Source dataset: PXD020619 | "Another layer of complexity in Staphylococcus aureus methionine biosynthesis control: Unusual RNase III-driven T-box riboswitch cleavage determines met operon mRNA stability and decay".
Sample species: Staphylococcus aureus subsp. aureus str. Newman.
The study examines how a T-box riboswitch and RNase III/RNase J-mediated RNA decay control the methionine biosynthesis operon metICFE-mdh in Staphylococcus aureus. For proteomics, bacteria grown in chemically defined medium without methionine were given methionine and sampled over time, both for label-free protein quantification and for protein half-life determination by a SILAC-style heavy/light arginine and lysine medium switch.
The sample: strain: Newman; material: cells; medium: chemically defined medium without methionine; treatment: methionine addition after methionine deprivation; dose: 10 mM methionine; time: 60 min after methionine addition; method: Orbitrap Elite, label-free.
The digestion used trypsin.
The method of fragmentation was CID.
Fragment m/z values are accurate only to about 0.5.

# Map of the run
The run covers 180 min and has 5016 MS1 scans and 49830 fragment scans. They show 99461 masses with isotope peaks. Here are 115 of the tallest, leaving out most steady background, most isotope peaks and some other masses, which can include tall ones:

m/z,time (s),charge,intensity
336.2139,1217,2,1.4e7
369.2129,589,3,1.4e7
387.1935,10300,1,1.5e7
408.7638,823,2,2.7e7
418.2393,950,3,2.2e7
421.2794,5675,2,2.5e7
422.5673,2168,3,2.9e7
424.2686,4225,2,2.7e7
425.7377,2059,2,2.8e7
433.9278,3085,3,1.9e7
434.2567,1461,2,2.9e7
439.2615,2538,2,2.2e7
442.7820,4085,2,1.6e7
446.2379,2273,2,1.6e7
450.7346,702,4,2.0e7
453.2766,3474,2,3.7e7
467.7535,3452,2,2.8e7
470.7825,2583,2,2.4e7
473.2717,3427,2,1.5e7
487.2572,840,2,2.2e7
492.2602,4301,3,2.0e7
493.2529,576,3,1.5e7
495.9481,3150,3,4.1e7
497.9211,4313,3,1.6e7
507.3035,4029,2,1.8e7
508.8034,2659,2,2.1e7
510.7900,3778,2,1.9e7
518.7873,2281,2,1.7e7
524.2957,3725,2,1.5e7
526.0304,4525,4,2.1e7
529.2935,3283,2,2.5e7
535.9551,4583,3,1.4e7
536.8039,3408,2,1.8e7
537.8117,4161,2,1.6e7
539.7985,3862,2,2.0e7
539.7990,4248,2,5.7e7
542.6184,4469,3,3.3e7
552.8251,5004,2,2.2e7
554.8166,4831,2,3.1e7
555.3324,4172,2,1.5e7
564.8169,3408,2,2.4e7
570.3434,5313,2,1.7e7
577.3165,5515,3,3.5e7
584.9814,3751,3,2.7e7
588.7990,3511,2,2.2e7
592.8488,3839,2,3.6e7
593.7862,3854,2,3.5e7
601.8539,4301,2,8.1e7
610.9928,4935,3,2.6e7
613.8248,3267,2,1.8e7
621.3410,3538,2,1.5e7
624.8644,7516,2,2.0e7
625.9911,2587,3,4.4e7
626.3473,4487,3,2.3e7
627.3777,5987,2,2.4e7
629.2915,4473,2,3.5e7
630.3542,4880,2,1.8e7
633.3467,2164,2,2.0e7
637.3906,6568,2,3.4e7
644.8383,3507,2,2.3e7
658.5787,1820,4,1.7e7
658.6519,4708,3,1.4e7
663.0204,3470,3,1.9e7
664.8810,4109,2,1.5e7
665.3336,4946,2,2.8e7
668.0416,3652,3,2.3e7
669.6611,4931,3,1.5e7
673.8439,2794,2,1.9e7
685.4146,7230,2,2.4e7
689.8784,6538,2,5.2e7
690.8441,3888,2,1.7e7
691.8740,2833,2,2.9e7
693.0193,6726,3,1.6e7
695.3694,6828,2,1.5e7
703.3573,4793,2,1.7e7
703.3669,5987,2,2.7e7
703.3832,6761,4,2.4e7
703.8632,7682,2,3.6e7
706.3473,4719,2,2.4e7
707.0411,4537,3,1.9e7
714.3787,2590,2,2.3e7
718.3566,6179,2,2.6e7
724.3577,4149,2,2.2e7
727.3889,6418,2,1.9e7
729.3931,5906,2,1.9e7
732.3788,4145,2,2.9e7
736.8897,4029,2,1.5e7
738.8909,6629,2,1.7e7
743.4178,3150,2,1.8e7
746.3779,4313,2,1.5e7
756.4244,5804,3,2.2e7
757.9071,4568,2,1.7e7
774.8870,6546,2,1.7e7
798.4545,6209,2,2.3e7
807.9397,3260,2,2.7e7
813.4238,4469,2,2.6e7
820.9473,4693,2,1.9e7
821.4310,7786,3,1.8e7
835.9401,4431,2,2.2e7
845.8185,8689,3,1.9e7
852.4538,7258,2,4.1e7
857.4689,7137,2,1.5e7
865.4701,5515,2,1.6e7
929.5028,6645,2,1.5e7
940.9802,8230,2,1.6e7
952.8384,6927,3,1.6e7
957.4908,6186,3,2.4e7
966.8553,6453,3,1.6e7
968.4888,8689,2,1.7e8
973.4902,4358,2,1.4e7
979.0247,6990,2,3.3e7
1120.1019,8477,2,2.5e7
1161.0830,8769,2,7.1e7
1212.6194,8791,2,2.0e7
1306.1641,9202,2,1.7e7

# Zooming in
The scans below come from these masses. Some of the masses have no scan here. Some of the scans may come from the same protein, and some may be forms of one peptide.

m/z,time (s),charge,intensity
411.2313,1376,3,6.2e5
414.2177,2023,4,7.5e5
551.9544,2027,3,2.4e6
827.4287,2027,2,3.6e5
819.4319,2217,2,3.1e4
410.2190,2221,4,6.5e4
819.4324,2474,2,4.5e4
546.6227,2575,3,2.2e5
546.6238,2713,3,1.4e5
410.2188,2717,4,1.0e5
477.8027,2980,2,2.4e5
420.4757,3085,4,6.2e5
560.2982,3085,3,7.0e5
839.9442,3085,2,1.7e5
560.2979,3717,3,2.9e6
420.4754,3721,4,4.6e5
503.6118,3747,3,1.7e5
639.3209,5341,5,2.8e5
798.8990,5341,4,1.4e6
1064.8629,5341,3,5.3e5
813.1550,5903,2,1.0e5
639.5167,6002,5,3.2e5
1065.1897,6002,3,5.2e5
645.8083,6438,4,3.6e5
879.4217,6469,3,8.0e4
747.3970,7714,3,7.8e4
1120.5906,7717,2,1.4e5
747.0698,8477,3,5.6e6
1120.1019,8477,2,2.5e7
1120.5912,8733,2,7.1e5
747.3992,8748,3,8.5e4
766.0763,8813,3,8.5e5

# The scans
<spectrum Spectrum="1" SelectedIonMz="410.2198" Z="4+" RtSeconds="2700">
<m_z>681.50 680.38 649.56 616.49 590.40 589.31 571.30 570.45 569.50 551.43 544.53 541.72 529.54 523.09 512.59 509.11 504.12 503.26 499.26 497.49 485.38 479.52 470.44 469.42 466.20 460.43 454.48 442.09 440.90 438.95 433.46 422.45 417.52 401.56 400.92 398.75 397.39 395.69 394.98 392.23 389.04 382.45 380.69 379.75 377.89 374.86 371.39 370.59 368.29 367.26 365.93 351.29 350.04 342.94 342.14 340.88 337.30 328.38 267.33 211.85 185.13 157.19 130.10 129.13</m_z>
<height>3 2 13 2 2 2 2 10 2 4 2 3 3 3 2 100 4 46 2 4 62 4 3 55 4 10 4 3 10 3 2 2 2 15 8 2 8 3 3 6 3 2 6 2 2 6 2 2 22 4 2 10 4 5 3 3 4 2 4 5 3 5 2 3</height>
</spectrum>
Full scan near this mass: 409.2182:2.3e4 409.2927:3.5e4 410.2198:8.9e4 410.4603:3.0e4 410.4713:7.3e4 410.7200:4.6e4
Peak labels: 351.29 -> b5++ | 397.39 -> y6++ | 440.90 -> y7++ | 460.43 -> y8-H2O++ or y11-H2O+++ | 469.42 -> y8++ | 499.26 -> b4 | 509.11 -> y12+++ | 551.43 -> y4 | 570.45 -> y9++ | 680.38 -> y5
Top candidate: IKEQW(ox)GSLEEFKK (confidence 90%)

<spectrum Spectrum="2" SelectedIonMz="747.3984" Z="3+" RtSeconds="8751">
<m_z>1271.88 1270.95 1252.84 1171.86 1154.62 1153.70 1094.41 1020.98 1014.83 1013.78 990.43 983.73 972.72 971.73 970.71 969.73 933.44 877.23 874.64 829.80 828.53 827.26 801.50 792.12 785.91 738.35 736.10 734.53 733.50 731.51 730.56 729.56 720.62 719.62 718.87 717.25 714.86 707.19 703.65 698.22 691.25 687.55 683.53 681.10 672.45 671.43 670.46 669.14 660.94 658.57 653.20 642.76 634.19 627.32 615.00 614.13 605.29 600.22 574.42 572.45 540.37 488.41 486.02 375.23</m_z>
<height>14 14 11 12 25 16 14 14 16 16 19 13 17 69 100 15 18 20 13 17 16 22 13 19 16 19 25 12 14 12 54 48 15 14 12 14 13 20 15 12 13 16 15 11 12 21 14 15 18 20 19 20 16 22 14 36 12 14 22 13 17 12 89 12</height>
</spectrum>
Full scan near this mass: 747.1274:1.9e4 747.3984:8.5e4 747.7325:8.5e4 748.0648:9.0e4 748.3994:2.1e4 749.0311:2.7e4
Peak labels: 486.02 -> y9++ | 572.45 -> b5 | 574.42 -> y5 | 670.46 -> y6-NH3 | 671.43 -> b6 | 672.45 -> b6 13C | 687.55 -> y6 | 969.73 -> b9 | 970.71 -> y9 | 971.73 -> y9 13C | 1020.98 -> y19++ | 1271.88 -> y12
Top candidate: SIEEIVANLDSVPAN(deam)IQTAVR (confidence 65%)

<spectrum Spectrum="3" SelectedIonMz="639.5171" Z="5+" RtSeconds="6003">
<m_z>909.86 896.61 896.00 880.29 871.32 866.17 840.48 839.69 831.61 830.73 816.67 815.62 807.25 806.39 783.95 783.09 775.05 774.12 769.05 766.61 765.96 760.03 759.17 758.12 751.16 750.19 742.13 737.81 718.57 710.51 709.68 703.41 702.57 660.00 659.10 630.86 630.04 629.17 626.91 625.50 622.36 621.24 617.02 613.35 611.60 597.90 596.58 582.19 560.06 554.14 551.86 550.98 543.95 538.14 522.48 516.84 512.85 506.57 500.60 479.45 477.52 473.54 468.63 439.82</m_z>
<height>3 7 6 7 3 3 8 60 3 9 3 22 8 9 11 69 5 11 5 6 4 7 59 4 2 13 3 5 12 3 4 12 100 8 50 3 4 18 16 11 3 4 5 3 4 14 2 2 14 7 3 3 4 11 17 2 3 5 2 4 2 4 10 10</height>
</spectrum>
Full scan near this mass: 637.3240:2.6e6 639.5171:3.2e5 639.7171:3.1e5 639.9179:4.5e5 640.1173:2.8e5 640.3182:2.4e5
Peak labels: 522.48 -> b14+++ | 538.14 -> b6 | 560.06 -> b15+++ | 597.90 -> b16+++ | 625.50 -> b12++ | 626.91 -> b17+++ | 659.10 -> b18+++ or y12++ | 702.57 -> y13++ | 718.57 -> b13++ | 759.17 -> y14++ | 783.09 -> b14++ | 815.62 -> y15++ | 839.69 -> b15++
Top candidate: NN(deam)GGGHLNHSLFWELLSPNSEEKGTVVEK (confidence 70%); or N(deam)NGGGHLNHSLFWELLSPNSEEKGTVVEK (confidence 10%)
Same sequence; the site is what is uncertain.

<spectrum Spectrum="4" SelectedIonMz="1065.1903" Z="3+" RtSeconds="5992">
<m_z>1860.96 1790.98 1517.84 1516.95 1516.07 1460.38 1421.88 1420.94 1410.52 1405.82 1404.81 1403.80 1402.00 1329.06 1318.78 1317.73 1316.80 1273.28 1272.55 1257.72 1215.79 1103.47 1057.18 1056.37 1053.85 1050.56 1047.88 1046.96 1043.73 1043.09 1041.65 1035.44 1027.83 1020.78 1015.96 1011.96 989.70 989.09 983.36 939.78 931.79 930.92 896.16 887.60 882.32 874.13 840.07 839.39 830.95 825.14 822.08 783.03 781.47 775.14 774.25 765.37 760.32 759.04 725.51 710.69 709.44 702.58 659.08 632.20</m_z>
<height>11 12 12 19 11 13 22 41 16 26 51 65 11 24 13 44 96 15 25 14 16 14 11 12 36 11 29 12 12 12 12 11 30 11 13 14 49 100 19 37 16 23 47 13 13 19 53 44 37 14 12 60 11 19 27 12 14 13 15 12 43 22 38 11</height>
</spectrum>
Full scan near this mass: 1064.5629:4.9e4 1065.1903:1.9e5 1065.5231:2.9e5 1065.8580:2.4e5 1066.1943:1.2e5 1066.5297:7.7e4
Peak labels: 659.08 -> y12++ or b18+++ | 702.58 -> y13++ | 759.04 -> y14++ | 760.32 -> y7 | 765.37 -> b8 | 783.03 -> b14++ | 839.39 -> b15++ | 874.13 -> b24+++ | 896.16 -> b16++ | 939.78 -> b17++ | 1046.96 -> y18++ | 1103.47 -> y19++ | 1272.55 -> y22++ or b23-H2O++ | 1316.80 -> y12 | 1317.73 -> y12 13C | 1403.80 -> y13 | 1404.81 -> y13 13C | 1410.52 -> b26++ | 1516.95 -> y14 | 1517.84 -> y14 13C | 1790.98 -> b16
Top candidate: NNGGGHLN(deam)HSLFWELLSPNSEEKGTVVEK (confidence 40%); or NN(deam)GGGHLNHSLFWELLSPNSEEKGTVVEK (confidence 35%)
Same sequence; the site is what is uncertain.

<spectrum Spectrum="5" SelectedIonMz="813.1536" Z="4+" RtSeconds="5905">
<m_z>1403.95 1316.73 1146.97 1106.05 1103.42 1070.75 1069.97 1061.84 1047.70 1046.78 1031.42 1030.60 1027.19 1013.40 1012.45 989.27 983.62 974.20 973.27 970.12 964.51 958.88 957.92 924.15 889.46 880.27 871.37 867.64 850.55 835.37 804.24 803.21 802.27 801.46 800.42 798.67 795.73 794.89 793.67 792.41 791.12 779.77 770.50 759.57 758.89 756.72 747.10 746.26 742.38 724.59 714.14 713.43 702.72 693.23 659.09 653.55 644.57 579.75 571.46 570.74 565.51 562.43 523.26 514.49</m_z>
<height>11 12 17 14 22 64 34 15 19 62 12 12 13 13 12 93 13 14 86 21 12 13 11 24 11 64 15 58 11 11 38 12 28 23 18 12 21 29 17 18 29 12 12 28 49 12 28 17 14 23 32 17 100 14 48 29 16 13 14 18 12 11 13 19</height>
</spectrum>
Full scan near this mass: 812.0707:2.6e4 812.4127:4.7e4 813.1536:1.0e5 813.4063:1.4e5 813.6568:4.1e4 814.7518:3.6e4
Peak labels: 523.26 -> b10++ | 579.75 -> b11++ | 653.55 -> b12++ | 659.09 -> y12++ | 702.72 -> y13++ | 742.38 -> y7-H2O | 758.89 -> y14++ | 867.64 -> b15++ | 880.27 -> y16++ | 889.46 -> y8 | 924.15 -> b16++ | 970.12 -> y26+++ | 973.27 -> y17++ | 989.27 -> y27+++ | 1046.78 -> y18++ | 1103.42 -> y19++ | 1146.97 -> y20++ | 1316.73 -> y12
Top candidate: (cam)-NNGGGHLNHSLFWELLSPNSEEKGTVVEK (confidence 15%); or NNGGGH(cam)LNHSLFWELLSPNSEEKGTVVEK (confidence 10%); or NNGGGHLNH(cam)SLFWELLSPNSEEKGTVVEK (confidence 10%)
Same sequence; the site is what is uncertain.

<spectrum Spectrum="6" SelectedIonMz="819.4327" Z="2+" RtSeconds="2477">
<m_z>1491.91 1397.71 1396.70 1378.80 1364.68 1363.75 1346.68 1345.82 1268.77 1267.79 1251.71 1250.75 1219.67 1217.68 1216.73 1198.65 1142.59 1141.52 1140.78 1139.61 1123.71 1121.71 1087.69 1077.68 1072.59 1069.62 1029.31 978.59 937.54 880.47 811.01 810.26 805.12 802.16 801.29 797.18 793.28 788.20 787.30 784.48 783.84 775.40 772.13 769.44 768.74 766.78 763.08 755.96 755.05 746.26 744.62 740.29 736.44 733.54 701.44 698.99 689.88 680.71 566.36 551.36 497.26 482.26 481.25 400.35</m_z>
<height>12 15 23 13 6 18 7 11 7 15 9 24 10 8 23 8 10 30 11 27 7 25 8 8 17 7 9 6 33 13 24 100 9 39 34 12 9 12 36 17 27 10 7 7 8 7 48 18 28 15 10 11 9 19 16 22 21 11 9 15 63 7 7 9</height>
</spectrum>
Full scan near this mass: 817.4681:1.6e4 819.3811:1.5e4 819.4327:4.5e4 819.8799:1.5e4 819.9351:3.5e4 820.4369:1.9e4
Peak labels: 481.25 -> b4-H2O | 551.36 -> y4 | 698.99 -> y11++ | 701.44 -> b5 | 763.08 -> y12++ | 810.26 -> prec-H2O++ | 880.47 -> y7 | 937.54 -> y8 | 1069.62 -> b9-H2O | 1087.69 -> b9 | 1139.61 -> y9 | 1140.78 -> y9 13C | 1198.65 -> b10-H2O | 1216.73 -> b10 | 1217.68 -> b10 13C | 1267.79 -> y10 | 1268.77 -> y10 13C | 1363.75 -> b11 | 1364.68 -> b11 13C | 1396.70 -> y11 | 1397.71 -> y11 13C | 1491.91 -> b12
Top candidate: IKEQW(ox)GSLEEFKK (confidence 75%)

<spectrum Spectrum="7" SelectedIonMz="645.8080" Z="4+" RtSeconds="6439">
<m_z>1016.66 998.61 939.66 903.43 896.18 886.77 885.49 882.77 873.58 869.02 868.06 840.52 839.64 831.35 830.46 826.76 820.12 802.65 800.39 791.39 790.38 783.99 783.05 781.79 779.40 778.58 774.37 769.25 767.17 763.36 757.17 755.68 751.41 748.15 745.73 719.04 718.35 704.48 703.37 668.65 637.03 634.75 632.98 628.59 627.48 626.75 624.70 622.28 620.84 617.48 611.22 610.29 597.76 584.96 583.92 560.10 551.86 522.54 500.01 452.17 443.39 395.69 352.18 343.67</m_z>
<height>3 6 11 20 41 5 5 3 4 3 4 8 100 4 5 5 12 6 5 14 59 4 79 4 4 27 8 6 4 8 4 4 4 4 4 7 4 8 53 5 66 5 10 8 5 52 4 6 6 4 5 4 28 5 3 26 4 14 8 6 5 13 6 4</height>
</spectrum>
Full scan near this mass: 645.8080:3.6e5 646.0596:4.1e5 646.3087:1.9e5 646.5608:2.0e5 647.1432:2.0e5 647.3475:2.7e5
Peak labels: 395.69 -> y7++ | 522.54 -> b14+++ | 551.86 -> b11++ | 560.10 -> b15+++ | 597.76 -> b16+++ | 626.75 -> b17+++ | 703.37 -> y6 | 704.48 -> y6 13C | 718.35 -> b13++ | 783.05 -> b14++ | 790.38 -> y7 | 791.39 -> y7 13C | 839.64 -> b15++ | 896.18 -> b16++ | 903.43 -> y8 | 939.66 -> b17++ | 1016.66 -> y9
Top candidate: NN(deam)GGGHLNHSLFWELLSPNSEEK (confidence 55%); or N(deam)NGGGHLNHSLFWELLSPNSEEK (confidence 10%); or NNGGGHLN(deam)HSLFWELLSPNSEEK (confidence 5%)
Same sequence; the site is what is uncertain.

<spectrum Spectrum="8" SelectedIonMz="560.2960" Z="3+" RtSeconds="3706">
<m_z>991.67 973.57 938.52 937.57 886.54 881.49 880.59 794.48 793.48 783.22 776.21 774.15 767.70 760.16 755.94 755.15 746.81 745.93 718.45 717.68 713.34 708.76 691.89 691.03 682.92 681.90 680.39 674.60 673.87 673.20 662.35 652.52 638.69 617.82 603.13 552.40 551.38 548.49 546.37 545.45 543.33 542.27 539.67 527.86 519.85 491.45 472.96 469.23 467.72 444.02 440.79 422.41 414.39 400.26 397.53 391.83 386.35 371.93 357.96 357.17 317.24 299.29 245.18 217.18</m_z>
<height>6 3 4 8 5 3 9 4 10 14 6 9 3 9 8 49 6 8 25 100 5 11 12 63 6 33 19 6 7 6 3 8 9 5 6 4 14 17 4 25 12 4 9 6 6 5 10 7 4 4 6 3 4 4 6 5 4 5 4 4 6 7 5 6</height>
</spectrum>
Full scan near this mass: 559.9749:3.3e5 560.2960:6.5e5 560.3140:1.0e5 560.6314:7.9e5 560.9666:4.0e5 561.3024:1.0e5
Against scan 1, the neutral mass is about 41.02 Da heavier. Shared peaks include that scan's y4, y5 and y7++.
Peak labels: 299.29 -> b2 | 422.41 -> y3 | 440.79 -> y7++ | 551.38 -> y4 | 552.40 -> y4 13C | 680.39 -> y5 | 681.90 -> y11-H2O++ | 691.03 -> y11++ | 755.15 -> y12++ | 793.48 -> y6 | 794.48 -> y6 13C | 880.59 -> y7 | 881.49 -> y7 13C | 886.54 -> b7 | 937.57 -> y8 | 938.52 -> y8 13C
Top candidate: (cam)-IKEQWGSLEEFKK (confidence 55%); or IK(cam)EQWGSLEEFKK (confidence 15%)
Same sequence; the site is what is uncertain.

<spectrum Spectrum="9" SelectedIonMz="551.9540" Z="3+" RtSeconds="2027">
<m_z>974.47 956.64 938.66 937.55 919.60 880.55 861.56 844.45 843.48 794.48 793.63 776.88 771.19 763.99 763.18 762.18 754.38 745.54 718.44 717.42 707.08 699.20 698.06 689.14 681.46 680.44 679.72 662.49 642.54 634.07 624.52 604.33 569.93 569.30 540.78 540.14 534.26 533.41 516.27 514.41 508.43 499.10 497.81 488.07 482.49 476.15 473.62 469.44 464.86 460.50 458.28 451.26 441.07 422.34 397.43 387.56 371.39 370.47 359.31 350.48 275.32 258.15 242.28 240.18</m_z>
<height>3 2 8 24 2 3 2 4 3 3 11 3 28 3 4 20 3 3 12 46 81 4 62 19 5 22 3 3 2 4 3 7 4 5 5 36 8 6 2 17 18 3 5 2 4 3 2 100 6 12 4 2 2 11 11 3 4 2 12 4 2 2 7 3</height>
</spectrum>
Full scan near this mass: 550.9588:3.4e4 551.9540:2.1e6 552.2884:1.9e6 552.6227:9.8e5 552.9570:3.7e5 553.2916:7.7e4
Relative to scan 1, this peptide measures about 15.99 Da heavier. Recurring here: scan 1's y5, y6++ and y8++. Moved by the same mass, divided by the ion's charge: that scan's b5++ to 359.31, y12+++ to 514.41.
Peak labels: 242.28 -> b2 | 275.32 -> y2 | 359.31 -> b5++ | 371.39 -> b3 | 397.43 -> y6++ | 422.34 -> y3 | 460.50 -> y8-H2O++ | 469.44 -> y8++ | 514.41 -> y12+++ | 533.41 -> y4-H2O | 642.54 -> y10++ | 680.44 -> y5 | 681.46 -> y5 13C | 698.06 -> y11-H2O++ | 707.08 -> y11++ | 717.42 -> b5 | 718.44 -> b5 13C | 762.18 -> y12-H2O++ | 771.19 -> y12++ | 793.63 -> y6 | 794.48 -> y6 13C | 843.48 -> b7-H2O | 861.56 -> b7 | 880.55 -> y7 | 919.60 -> y8-H2O | 937.55 -> y8 | 938.66 -> y8 13C | 974.47 -> b8
Top candidate: IKEQW(diox)GSLEEFKK (confidence 90%)

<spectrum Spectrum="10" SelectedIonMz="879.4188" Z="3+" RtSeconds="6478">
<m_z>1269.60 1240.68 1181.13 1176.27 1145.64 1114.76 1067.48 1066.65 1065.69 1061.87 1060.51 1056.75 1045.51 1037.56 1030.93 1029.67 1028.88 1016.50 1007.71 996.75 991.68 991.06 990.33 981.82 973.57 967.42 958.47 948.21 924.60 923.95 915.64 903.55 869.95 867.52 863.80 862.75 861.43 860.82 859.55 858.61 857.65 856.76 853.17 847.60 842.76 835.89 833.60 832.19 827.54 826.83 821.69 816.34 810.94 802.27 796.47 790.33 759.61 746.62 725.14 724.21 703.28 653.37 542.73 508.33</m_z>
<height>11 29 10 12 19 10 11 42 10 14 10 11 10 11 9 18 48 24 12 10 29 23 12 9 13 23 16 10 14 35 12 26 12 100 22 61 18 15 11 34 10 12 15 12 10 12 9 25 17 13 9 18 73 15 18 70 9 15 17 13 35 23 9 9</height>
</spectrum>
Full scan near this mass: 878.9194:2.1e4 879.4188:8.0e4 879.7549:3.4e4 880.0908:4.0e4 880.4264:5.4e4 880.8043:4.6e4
Peak labels: 653.37 -> b12++ | 703.28 -> y6 | 746.62 -> b13++ or y19+++ | 790.33 -> y7 | 796.47 -> y13++ | 810.94 -> b14++ | 858.61 -> b15-H2O++ | 867.52 -> b15++ | 903.55 -> y8 | 923.95 -> b16++ | 958.47 -> b9 or b17-H2O++ | 967.42 -> b17++ | 1016.50 -> y9 | 1045.51 -> b10 | 1145.64 -> y10 | 1176.27 -> y21++ | 1181.13 -> b21++
Top candidate: (cam)-NNGGGHLNHSLFWELLSPNSEEK (confidence 45%); or NNGGGH(cam)LNHSLFWELLSPNSEEK (confidence 10%); or NNGGGHLNH(cam)SLFWELLSPNSEEK (confidence 5%)
Same sequence; the site is what is uncertain.

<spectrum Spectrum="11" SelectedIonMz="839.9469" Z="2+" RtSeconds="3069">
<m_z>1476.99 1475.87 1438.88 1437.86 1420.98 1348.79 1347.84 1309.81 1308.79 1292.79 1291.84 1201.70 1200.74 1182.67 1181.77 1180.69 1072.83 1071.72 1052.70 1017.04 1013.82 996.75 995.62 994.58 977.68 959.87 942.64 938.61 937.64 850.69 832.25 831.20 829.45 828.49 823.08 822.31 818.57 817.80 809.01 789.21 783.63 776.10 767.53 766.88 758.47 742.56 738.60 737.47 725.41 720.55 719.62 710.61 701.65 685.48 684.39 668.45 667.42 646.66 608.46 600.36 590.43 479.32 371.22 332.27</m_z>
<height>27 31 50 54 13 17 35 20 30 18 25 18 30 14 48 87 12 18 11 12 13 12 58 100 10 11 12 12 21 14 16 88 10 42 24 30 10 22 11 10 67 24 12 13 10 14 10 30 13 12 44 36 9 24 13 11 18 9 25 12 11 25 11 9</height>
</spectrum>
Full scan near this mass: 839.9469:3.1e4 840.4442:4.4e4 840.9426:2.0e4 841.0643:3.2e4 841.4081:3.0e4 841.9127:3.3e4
Against scan 9, this peptide measures about 25.04 Da heavier. The peaks in common include scan 9's b3. Shifted by that mass, divided by the ion's charge: that scan's b5 to 742.56 (b6 here), y11++ to 719.62, y12++ to 783.63.
Peak labels: 332.27 -> y2 | 371.22 -> b3 | 479.32 -> y3 | 590.43 -> y4-H2O | 608.46 -> y4 | 667.42 -> b5-H2O | 685.48 -> b5 | 710.61 -> y11-H2O++ | 719.62 -> y11++ | 725.41 -> b6-NH3 | 737.47 -> y5 | 738.60 -> y5 13C | 742.56 -> b6 | 783.63 -> y12++ | 831.20 -> prec-H2O++ | 850.69 -> y6 | 937.64 -> y7 | 938.61 -> y7 13C | 942.64 -> b8 | 994.58 -> y8 | 995.62 -> y8 13C | 1071.72 -> b9 | 1072.83 -> b9 13C | 1180.69 -> y9 | 1181.77 -> y9 13C | 1200.74 -> b10 | 1201.70 -> b10 13C | 1308.79 -> y10 | 1309.81 -> y10 13C | 1347.84 -> b11 | 1348.79 -> b11 13C | 1437.86 -> y11 | 1438.88 -> y11 13C
Top candidate: IKEQWGSLEEFK(cam)K (confidence 60%); or IKEQWGSLEEFKK(cam) (confidence 15%)
Same sequence; the site is what is uncertain.

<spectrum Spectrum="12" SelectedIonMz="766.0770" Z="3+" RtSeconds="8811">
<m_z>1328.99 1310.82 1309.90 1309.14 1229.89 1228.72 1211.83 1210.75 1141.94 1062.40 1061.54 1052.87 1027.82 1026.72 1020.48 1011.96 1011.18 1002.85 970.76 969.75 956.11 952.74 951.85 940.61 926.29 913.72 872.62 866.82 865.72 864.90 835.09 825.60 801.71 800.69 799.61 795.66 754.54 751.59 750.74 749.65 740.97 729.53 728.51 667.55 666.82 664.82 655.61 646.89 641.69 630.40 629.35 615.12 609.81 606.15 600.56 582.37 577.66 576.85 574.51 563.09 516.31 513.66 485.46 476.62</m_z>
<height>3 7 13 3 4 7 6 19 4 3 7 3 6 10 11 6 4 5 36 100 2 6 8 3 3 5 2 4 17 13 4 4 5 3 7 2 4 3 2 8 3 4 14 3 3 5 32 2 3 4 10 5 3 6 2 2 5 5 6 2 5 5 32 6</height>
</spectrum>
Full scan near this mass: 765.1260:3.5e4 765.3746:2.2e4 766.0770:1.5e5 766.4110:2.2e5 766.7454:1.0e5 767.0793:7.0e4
Peak labels: 485.46 -> y9++ | 516.31 -> b4 | 574.51 -> y5 | 629.35 -> b5 | 630.40 -> b5 13C | 655.61 -> b12-H2O++ | 728.51 -> b6 | 729.53 -> b6 13C | 749.65 -> y14++ | 799.61 -> b7 | 800.69 -> b7 13C | 801.71 -> y7 | 872.62 -> y8 | 913.72 -> b8 | 969.75 -> y9 | 970.76 -> y9 13C | 1020.48 -> y19++ | 1026.72 -> b9 | 1027.82 -> b9 13C | 1210.75 -> b11-H2O | 1211.83 -> b11-H2O 13C | 1228.72 -> b11 | 1229.89 -> b11 13C | 1309.90 -> b12-H2O
Top candidate: (cam)-SIEEIVANLDSVPANIQTAVR (confidence 70%)

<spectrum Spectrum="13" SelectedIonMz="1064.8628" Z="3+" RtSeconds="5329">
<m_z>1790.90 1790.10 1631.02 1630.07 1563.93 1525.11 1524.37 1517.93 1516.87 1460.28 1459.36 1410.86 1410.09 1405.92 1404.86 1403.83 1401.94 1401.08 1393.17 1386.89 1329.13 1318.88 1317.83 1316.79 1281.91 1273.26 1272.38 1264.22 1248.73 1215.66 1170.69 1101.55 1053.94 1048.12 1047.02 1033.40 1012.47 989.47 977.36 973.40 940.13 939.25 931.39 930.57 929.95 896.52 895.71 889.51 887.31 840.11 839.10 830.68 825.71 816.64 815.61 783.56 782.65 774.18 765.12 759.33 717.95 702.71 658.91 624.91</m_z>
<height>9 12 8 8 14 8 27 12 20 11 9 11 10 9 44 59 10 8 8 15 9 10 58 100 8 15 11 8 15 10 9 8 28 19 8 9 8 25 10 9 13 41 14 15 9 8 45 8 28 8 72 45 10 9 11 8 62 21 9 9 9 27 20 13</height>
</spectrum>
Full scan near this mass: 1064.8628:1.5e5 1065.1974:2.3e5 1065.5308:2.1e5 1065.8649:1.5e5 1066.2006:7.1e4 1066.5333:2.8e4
Peak labels: 624.91 -> b12++ | 658.91 -> y12++ or b18+++ | 702.71 -> y13++ | 717.95 -> b13++ | 765.12 -> y20+++ | 782.65 -> b14++ | 815.61 -> y15++ | 839.10 -> b15++ | 889.51 -> y8 | 895.71 -> b16++ | 939.25 -> b17++ | 973.40 -> y17++ or b27+++ | 1047.02 -> y18++ | 1101.55 -> b11 | 1248.73 -> b12 | 1272.38 -> y22++ or b23-H2O++ | 1316.79 -> y12 | 1317.83 -> y12 13C | 1329.13 -> y23++ | 1403.83 -> y13 | 1404.86 -> y13 13C | 1410.09 -> b26++ | 1459.36 -> b27++ | 1516.87 -> y14 | 1517.93 -> y14 13C | 1563.93 -> b14 | 1630.07 -> y15 | 1631.02 -> y15 13C | 1790.10 -> b16
Top candidate: NNGGGHLNHSLFWELLSPNSEEKGTVVEK (confidence 90%)

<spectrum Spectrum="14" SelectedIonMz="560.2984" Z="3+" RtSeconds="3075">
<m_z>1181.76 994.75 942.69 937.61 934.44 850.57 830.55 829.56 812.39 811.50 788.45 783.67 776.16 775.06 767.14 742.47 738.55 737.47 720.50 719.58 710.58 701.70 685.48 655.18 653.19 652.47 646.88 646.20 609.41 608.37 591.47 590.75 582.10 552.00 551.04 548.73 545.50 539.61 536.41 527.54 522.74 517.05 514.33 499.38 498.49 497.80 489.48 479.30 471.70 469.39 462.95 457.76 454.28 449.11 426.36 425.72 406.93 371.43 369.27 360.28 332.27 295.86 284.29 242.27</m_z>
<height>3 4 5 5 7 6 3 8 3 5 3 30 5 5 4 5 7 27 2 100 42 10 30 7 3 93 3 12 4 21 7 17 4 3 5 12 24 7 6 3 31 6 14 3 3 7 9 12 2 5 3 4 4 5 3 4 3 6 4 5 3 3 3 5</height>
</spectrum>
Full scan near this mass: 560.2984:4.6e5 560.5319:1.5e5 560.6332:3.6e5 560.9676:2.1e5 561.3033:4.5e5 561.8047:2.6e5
Against scan 9, the neutral mass is about 25.03 Da heavier. Shared peaks include that scan's b2 and b3. Shifted by that mass, divided by the ion's charge: scan 9's b5 to 742.47 (b6 here), y11++ to 719.58, y12++ to 783.67, y12+++ to 522.74.
Peak labels: 242.27 -> b2 | 332.27 -> y2 | 369.27 -> y5++ | 371.43 -> b3 | 469.39 -> y7++ | 479.30 -> y3 | 497.80 -> y8++ | 522.74 -> y12+++ | 536.41 -> b9++ | 590.75 -> y9++ | 608.37 -> y4 | 609.41 -> y4 13C | 646.20 -> y10-H2O++ | 685.48 -> b5 | 710.58 -> y11-H2O++ | 719.58 -> y11++ | 737.47 -> y5 | 738.55 -> y5 13C | 742.47 -> b6 | 767.14 -> b12++ | 783.67 -> y12++ | 811.50 -> b7-H2O | 812.39 -> b7-H2O 13C | 829.56 -> b7 | 830.55 -> b7 13C | 850.57 -> y6 | 937.61 -> y7 | 942.69 -> b8 | 994.75 -> y8
Top candidate: IKEQWGSLEEFK(cam)K (confidence 65%); or IKEQWGSLEEFKK(cam) (confidence 10%)
Same sequence; the site is what is uncertain.

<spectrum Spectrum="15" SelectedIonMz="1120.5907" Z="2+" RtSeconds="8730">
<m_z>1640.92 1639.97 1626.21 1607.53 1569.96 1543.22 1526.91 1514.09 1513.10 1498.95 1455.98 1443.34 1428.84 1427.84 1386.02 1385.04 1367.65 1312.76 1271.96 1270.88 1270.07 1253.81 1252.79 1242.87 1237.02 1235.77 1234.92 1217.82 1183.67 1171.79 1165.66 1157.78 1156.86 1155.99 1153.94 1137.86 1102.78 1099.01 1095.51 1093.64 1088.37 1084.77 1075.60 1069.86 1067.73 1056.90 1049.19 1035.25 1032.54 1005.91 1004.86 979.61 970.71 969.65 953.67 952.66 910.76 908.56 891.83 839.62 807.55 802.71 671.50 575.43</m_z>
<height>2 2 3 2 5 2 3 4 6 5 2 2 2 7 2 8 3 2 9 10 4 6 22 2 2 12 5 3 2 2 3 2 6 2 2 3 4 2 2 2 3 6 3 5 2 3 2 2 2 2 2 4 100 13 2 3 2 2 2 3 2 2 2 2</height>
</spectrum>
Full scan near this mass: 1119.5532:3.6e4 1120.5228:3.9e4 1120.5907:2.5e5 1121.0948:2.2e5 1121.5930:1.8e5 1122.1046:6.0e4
Peak labels: 575.43 -> y5 | 802.71 -> y7 | 839.62 -> b8-NH3 | 969.65 -> b9 | 970.71 -> y9 | 1069.86 -> y10 | 1084.77 -> b10 | 1156.86 -> y11 | 1157.78 -> y11 13C | 1171.79 -> b11 | 1252.79 -> b12-H2O | 1270.88 -> b12 | 1385.04 -> y13 | 1386.02 -> y13 13C | 1498.95 -> y14 | 1569.96 -> y15
Top candidate: SIEEIVANLDSVPANIQ(deam)TAVR (confidence 75%); or SIEEIVANLDSVPAN(deam)IQTAVR (confidence 20%)
Same sequence; the site is what is uncertain.

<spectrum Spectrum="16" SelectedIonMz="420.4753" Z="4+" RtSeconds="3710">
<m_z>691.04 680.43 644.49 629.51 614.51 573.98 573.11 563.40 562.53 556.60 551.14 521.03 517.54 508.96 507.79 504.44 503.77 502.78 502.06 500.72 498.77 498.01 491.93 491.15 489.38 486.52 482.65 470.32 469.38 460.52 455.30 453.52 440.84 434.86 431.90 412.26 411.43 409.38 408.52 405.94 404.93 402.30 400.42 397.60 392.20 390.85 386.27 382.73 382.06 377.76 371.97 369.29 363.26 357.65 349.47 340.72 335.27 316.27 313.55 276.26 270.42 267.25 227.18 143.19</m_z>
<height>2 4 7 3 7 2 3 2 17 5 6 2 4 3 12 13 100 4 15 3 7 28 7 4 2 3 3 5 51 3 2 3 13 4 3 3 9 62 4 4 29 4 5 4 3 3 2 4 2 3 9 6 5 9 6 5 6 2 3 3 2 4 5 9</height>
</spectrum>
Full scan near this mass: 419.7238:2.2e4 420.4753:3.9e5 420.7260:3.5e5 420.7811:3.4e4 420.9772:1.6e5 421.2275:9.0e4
Compared with scan 9, this peptide measures about 25.03 Da heavier. Recurring here: that scan's y5 and y8++. Shifted by that mass, divided by the ion's charge: scan 9's b5++ to 371.97.
Peak labels: 143.19 -> a1 | 371.97 -> b5++ | 440.84 -> y7++ | 469.38 -> y8++ | 503.77 -> y12+++ | 562.53 -> y9++ | 680.43 -> y5
Top candidate: (cam)-IKEQWGSLEEFKK (confidence 80%); or IK(cam)EQWGSLEEFKK (confidence 5%)
Same sequence; the site is what is uncertain.

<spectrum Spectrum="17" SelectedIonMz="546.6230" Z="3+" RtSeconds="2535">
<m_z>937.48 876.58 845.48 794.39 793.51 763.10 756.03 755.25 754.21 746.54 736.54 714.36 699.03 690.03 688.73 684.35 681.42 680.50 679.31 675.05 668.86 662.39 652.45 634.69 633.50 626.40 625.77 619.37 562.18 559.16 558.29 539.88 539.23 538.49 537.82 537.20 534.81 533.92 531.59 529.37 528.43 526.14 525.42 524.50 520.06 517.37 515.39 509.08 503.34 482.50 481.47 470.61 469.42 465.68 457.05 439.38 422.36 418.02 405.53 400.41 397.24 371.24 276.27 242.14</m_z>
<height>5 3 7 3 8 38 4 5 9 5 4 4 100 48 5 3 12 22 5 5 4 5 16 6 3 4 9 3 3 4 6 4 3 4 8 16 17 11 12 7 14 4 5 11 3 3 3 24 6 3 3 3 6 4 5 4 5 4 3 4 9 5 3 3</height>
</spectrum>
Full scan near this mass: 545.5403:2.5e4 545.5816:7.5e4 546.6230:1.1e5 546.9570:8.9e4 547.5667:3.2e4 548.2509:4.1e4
The same neutral mass as scan 1, at another charge, but 3 min earlier. Shared peaks include that scan's y5, y6++, y8++ and y12+++.
Peak labels: 242.14 -> b2 | 371.24 -> b3 | 397.24 -> y6++ | 422.36 -> y3 | 469.42 -> y8++ | 509.08 -> y12+++ | 625.77 -> y10-H2O++ or y10-NH3++ | 662.39 -> y5-H2O | 680.50 -> y5 | 681.42 -> y5 13C | 690.03 -> y11-H2O++ | 699.03 -> y11++ | 754.21 -> y12-H2O++ | 763.10 -> y12++ | 793.51 -> y6 | 794.39 -> y6 13C | 845.48 -> b7 | 937.48 -> y8
Top candidate: IKEQW(ox)GSLEEFKK (confidence 60%)

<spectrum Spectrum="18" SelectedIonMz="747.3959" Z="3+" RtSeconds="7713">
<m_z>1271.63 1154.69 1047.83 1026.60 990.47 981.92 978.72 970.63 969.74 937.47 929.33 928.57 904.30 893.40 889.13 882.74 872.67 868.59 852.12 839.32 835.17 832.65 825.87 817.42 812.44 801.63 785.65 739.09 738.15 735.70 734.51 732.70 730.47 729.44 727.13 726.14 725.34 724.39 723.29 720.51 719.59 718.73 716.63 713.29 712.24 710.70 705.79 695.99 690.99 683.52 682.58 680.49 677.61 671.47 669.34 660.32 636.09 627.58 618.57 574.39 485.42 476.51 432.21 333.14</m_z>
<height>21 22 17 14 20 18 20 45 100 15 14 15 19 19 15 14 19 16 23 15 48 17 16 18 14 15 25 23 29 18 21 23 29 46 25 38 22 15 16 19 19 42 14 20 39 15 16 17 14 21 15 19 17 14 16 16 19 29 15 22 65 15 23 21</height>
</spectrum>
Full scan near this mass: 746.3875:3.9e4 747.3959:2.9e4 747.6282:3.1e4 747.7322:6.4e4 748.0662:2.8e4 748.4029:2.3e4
Peak labels: 485.42 -> y9++ | 574.39 -> y5 | 636.09 -> y12++ | 671.47 -> b6 | 785.65 -> y15++ | 801.63 -> y7 | 835.17 -> y16++ | 872.67 -> y8 | 889.13 -> b17-H2O++ | 969.74 -> y9 | 1271.63 -> b12
Top candidate: SIEEIVAN(deam)LDSVPANIQTAVR (confidence 70%)

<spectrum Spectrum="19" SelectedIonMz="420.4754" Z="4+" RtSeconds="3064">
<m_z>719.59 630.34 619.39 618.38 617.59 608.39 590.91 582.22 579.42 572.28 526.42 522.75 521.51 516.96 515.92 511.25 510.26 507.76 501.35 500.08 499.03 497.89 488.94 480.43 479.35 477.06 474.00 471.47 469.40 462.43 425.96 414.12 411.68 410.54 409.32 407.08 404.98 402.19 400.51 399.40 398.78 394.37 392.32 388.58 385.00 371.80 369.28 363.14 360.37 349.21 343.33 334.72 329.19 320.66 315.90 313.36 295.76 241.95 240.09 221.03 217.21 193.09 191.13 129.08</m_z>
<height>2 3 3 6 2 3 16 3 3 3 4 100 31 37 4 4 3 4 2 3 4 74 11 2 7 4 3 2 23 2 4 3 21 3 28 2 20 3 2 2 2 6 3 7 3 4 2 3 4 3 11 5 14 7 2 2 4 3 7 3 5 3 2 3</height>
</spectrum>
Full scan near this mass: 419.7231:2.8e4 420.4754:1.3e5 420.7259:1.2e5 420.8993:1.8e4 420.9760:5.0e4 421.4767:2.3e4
Peak labels: 343.33 -> b5++ or a3 | 469.40 -> y7++ | 479.35 -> y3 | 480.43 -> y3 13C | 488.94 -> y8-H2O++ | 497.89 -> y8++ | 522.75 -> y12+++ | 590.91 -> y9++ | 608.39 -> y4
Top candidate: IKEQWGSLEEFK(cam)K (confidence 70%)

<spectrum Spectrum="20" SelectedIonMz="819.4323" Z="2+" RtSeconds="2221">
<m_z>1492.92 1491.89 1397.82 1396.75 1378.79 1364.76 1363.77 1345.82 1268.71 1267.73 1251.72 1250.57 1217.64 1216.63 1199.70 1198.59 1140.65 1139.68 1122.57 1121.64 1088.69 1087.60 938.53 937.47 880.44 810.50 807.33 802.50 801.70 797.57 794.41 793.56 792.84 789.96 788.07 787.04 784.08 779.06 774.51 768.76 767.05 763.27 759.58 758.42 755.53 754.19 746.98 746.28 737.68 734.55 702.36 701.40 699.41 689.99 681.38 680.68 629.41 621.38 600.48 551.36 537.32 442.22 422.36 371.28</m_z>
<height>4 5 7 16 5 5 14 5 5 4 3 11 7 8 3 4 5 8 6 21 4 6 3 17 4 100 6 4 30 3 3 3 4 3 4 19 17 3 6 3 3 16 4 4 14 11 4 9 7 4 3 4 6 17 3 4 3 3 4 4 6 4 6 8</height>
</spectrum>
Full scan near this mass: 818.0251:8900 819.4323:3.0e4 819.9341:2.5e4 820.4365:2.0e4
Against scan 9, the neutral mass is about 15.99 Da lighter. Recurring here: that scan's b3, y3, y6, y7 and y8. Moved by the same mass, divided by the ion's charge: scan 9's b5 to 701.40, y12++ to 763.27.
Peak labels: 371.28 -> b3 | 422.36 -> y3 | 551.36 -> y4 | 689.99 -> y11-H2O++ | 701.40 -> b5 | 754.19 -> y12-H2O++ | 758.42 -> b6 | 763.27 -> y12++ | 793.56 -> y6 | 810.50 -> prec-H2O++ | 880.44 -> y7 | 937.47 -> y8 | 938.53 -> y8 13C | 1087.60 -> b9 | 1088.69 -> b9 13C | 1121.64 -> y9-H2O | 1139.68 -> y9 | 1140.65 -> y9 13C | 1198.59 -> b10-H2O | 1216.63 -> b10 | 1217.64 -> b10 13C | 1250.57 -> y10-NH3 | 1251.72 -> y10-NH3 13C | 1267.73 -> y10 | 1345.82 -> b11-H2O | 1363.77 -> b11 | 1364.76 -> b11 13C | 1378.79 -> y11-H2O | 1396.75 -> y11 | 1397.82 -> y11 13C | 1491.89 -> b12 | 1492.92 -> b12 13C
Top candidate: IKEQW(ox)GSLEEFKK (confidence 90%)

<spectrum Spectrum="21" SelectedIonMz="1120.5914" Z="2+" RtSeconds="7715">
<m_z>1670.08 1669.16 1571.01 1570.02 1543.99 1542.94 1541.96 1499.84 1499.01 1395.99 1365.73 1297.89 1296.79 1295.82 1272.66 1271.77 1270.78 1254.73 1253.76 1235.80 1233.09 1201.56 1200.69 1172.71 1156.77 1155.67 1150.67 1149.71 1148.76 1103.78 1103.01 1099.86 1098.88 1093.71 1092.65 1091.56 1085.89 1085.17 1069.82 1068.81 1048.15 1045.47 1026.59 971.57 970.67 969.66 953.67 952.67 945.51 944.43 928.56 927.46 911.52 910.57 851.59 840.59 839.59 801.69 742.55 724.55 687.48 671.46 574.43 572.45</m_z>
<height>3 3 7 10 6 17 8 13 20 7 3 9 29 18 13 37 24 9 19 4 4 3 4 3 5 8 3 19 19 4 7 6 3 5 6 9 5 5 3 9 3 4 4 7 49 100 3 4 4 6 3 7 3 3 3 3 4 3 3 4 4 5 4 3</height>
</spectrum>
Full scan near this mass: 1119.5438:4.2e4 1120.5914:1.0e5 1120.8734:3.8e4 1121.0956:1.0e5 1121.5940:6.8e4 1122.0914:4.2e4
Peak labels: 572.45 -> b5 | 574.43 -> y5 | 671.46 -> b6 | 687.48 -> y6 | 724.55 -> b7-H2O | 742.55 -> b7 | 801.69 -> y7 | 839.59 -> b8-H2O | 969.66 -> y9 | 1068.81 -> y10 | 1069.82 -> y10 13C | 1155.67 -> b11-NH3 | 1156.77 -> b11-NH3 13C | 1172.71 -> b11 | 1253.76 -> b12-H2O or y12-NH3 | 1270.78 -> y12 | 1271.77 -> b12 | 1272.66 -> b12 13C | 1499.01 -> y14 | 1499.84 -> y14 13C | 1570.02 -> y15 | 1571.01 -> y15 13C | 1669.16 -> y16 | 1670.08 -> y16 13C
Top candidate: SIEEIVAN(deam)LDSVPANIQTAVR (confidence 98%)

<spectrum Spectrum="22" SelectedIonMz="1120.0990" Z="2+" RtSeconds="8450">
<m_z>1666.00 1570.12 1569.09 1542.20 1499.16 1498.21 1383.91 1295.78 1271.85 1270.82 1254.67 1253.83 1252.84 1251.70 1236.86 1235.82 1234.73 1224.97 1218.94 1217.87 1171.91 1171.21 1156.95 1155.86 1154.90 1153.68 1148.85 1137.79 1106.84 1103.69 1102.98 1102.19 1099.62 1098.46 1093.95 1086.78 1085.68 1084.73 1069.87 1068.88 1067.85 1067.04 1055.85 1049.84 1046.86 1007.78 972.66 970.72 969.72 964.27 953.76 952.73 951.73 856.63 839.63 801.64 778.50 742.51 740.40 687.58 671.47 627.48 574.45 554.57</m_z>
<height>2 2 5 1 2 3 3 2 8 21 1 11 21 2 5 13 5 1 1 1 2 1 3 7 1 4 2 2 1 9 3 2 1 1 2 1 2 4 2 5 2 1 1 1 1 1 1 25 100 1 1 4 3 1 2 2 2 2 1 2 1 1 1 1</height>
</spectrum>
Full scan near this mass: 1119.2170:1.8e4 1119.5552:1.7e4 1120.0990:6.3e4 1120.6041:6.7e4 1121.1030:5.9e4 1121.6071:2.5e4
Peak labels: 969.72 -> y9 or b9 | 1068.88 -> y10 | 1069.87 -> y10 13C | 1084.73 -> b10 | 1085.68 -> b10 13C | 1137.79 -> y11-H2O | 1153.68 -> b11-H2O | 1155.86 -> y11 | 1156.95 -> y11 13C | 1171.91 -> b11 | 1252.84 -> b12-H2O or y12-H2O | 1270.82 -> y12 or b12 | 1383.91 -> y13 | 1569.09 -> y15 | 1570.12 -> y15 13C | 1666.00 -> b16
Top candidate: SIEEIVANLDSVPANIQTAVR (confidence 99%)

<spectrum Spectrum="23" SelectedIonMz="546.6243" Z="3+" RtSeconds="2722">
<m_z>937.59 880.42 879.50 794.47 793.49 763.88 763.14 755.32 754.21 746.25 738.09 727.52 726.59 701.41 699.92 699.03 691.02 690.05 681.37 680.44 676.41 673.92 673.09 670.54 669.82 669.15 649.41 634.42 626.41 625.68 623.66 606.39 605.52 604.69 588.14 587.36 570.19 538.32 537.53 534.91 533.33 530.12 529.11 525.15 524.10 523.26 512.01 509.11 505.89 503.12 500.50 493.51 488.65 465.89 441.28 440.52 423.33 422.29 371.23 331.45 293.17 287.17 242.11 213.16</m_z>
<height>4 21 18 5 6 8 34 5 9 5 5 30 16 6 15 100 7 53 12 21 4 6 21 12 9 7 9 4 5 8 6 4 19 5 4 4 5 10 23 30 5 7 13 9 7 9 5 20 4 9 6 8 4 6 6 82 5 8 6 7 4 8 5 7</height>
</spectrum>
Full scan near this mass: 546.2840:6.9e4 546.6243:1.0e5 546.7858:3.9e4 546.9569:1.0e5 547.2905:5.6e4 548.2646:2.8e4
Same neutral mass as scan 1, in a different charge state and at about the same time. The peaks in common include scan 1's y5, y7++ and y12+++.
Peak labels: 242.11 -> b2 | 371.23 -> b3 | 422.29 -> y3 | 440.52 -> y7++ | 509.11 -> y12+++ | 533.33 -> y4-H2O | 634.42 -> y10++ | 680.44 -> y5 | 690.05 -> y11-H2O++ | 699.03 -> y11++ | 701.41 -> b5 | 763.14 -> y12++ | 793.49 -> y6 | 880.42 -> y7 | 937.59 -> y8
Top candidate: IKEQW(ox)GSLEEFKK (confidence 90%)

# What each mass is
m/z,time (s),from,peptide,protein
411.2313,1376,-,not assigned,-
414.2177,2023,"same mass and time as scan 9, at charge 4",IKEQW(diox)GSLEEFKK,sodA
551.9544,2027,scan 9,IKEQW(diox)GSLEEFKK,sodA
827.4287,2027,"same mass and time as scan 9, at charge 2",IKEQW(diox)GSLEEFKK,sodA
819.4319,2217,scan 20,IKEQW(ox)GSLEEFKK,sodA
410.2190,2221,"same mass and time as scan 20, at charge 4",IKEQW(ox)GSLEEFKK,sodA
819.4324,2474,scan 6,IKEQW(ox)GSLEEFKK (uncertain),"sodA, if the peptide is right"
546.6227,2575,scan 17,IKEQW(ox)GSLEEFKK (uncertain),"sodA, if the peptide is right"
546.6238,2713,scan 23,IKEQW(ox)GSLEEFKK,sodA
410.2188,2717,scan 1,IKEQW(ox)GSLEEFKK,sodA
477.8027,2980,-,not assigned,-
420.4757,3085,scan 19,IKEQWGSLEEFK(cam)K (uncertain),"sodA, if the peptide is right"
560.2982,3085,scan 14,IKEQWGSLEEFK(cam)K (uncertain),"sodA, if the peptide is right"
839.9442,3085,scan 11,IKEQWGSLEEFK(cam)K (uncertain),"sodA, if the peptide is right"
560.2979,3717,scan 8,(cam)-IKEQWGSLEEFKK (uncertain),"sodA, if the peptide is right"
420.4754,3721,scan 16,(cam)-IKEQWGSLEEFKK (site uncertain),sodA
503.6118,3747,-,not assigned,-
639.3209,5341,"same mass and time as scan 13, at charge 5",NNGGGHLNHSLFWELLSPNSEEKGTVVEK,sodA
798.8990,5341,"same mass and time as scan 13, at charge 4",NNGGGHLNHSLFWELLSPNSEEKGTVVEK,sodA
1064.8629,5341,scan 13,NNGGGHLNHSLFWELLSPNSEEKGTVVEK,sodA
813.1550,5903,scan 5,(cam)-NNGGGHLNHSLFWELLSPNSEEKGTVVEK (only a guess),"sodA, if the peptide is right"
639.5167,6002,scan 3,NN(deam)GGGHLNHSLFWELLSPNSEEKGTVVEK (site uncertain),sodA
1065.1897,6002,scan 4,NNGGGHLN(deam)HSLFWELLSPNSEEKGTVVEK (only a guess),"sodA, if the peptide is right"
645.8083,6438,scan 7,NN(deam)GGGHLNHSLFWELLSPNSEEK (uncertain),"sodA, if the peptide is right"
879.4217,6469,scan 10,(cam)-NNGGGHLNHSLFWELLSPNSEEK (only a guess),"sodA, if the peptide is right"
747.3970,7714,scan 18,SIEEIVAN(deam)LDSVPANIQTAVR (uncertain),"sodA, if the peptide is right"
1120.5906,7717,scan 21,SIEEIVAN(deam)LDSVPANIQTAVR,sodA
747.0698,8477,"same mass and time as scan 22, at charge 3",SIEEIVANLDSVPANIQTAVR,sodA
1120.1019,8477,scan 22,SIEEIVANLDSVPANIQTAVR,sodA
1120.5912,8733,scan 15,SIEEIVANLDSVPANIQ(deam)TAVR (site uncertain),sodA
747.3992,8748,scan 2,SIEEIVANLDSVPAN(deam)IQTAVR (uncertain),"sodA, if the peptide is right"
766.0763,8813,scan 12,(cam)-SIEEIVANLDSVPANIQTAVR (uncertain),"sodA, if the peptide is right"

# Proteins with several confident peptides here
- Scans 1, 3, 9, 13, 15, 16, 20, 21, 22 and 23: 3 peptides of Superoxide dismutase [Mn/Fe] 1 (sodA, P0A0J1). These scans cover residues 52-114 of its 199 residues. Scans 2, 4, 5, 6, 7, 8, 10, 11, 12, 14, 17, 18 and 19 may belong here too.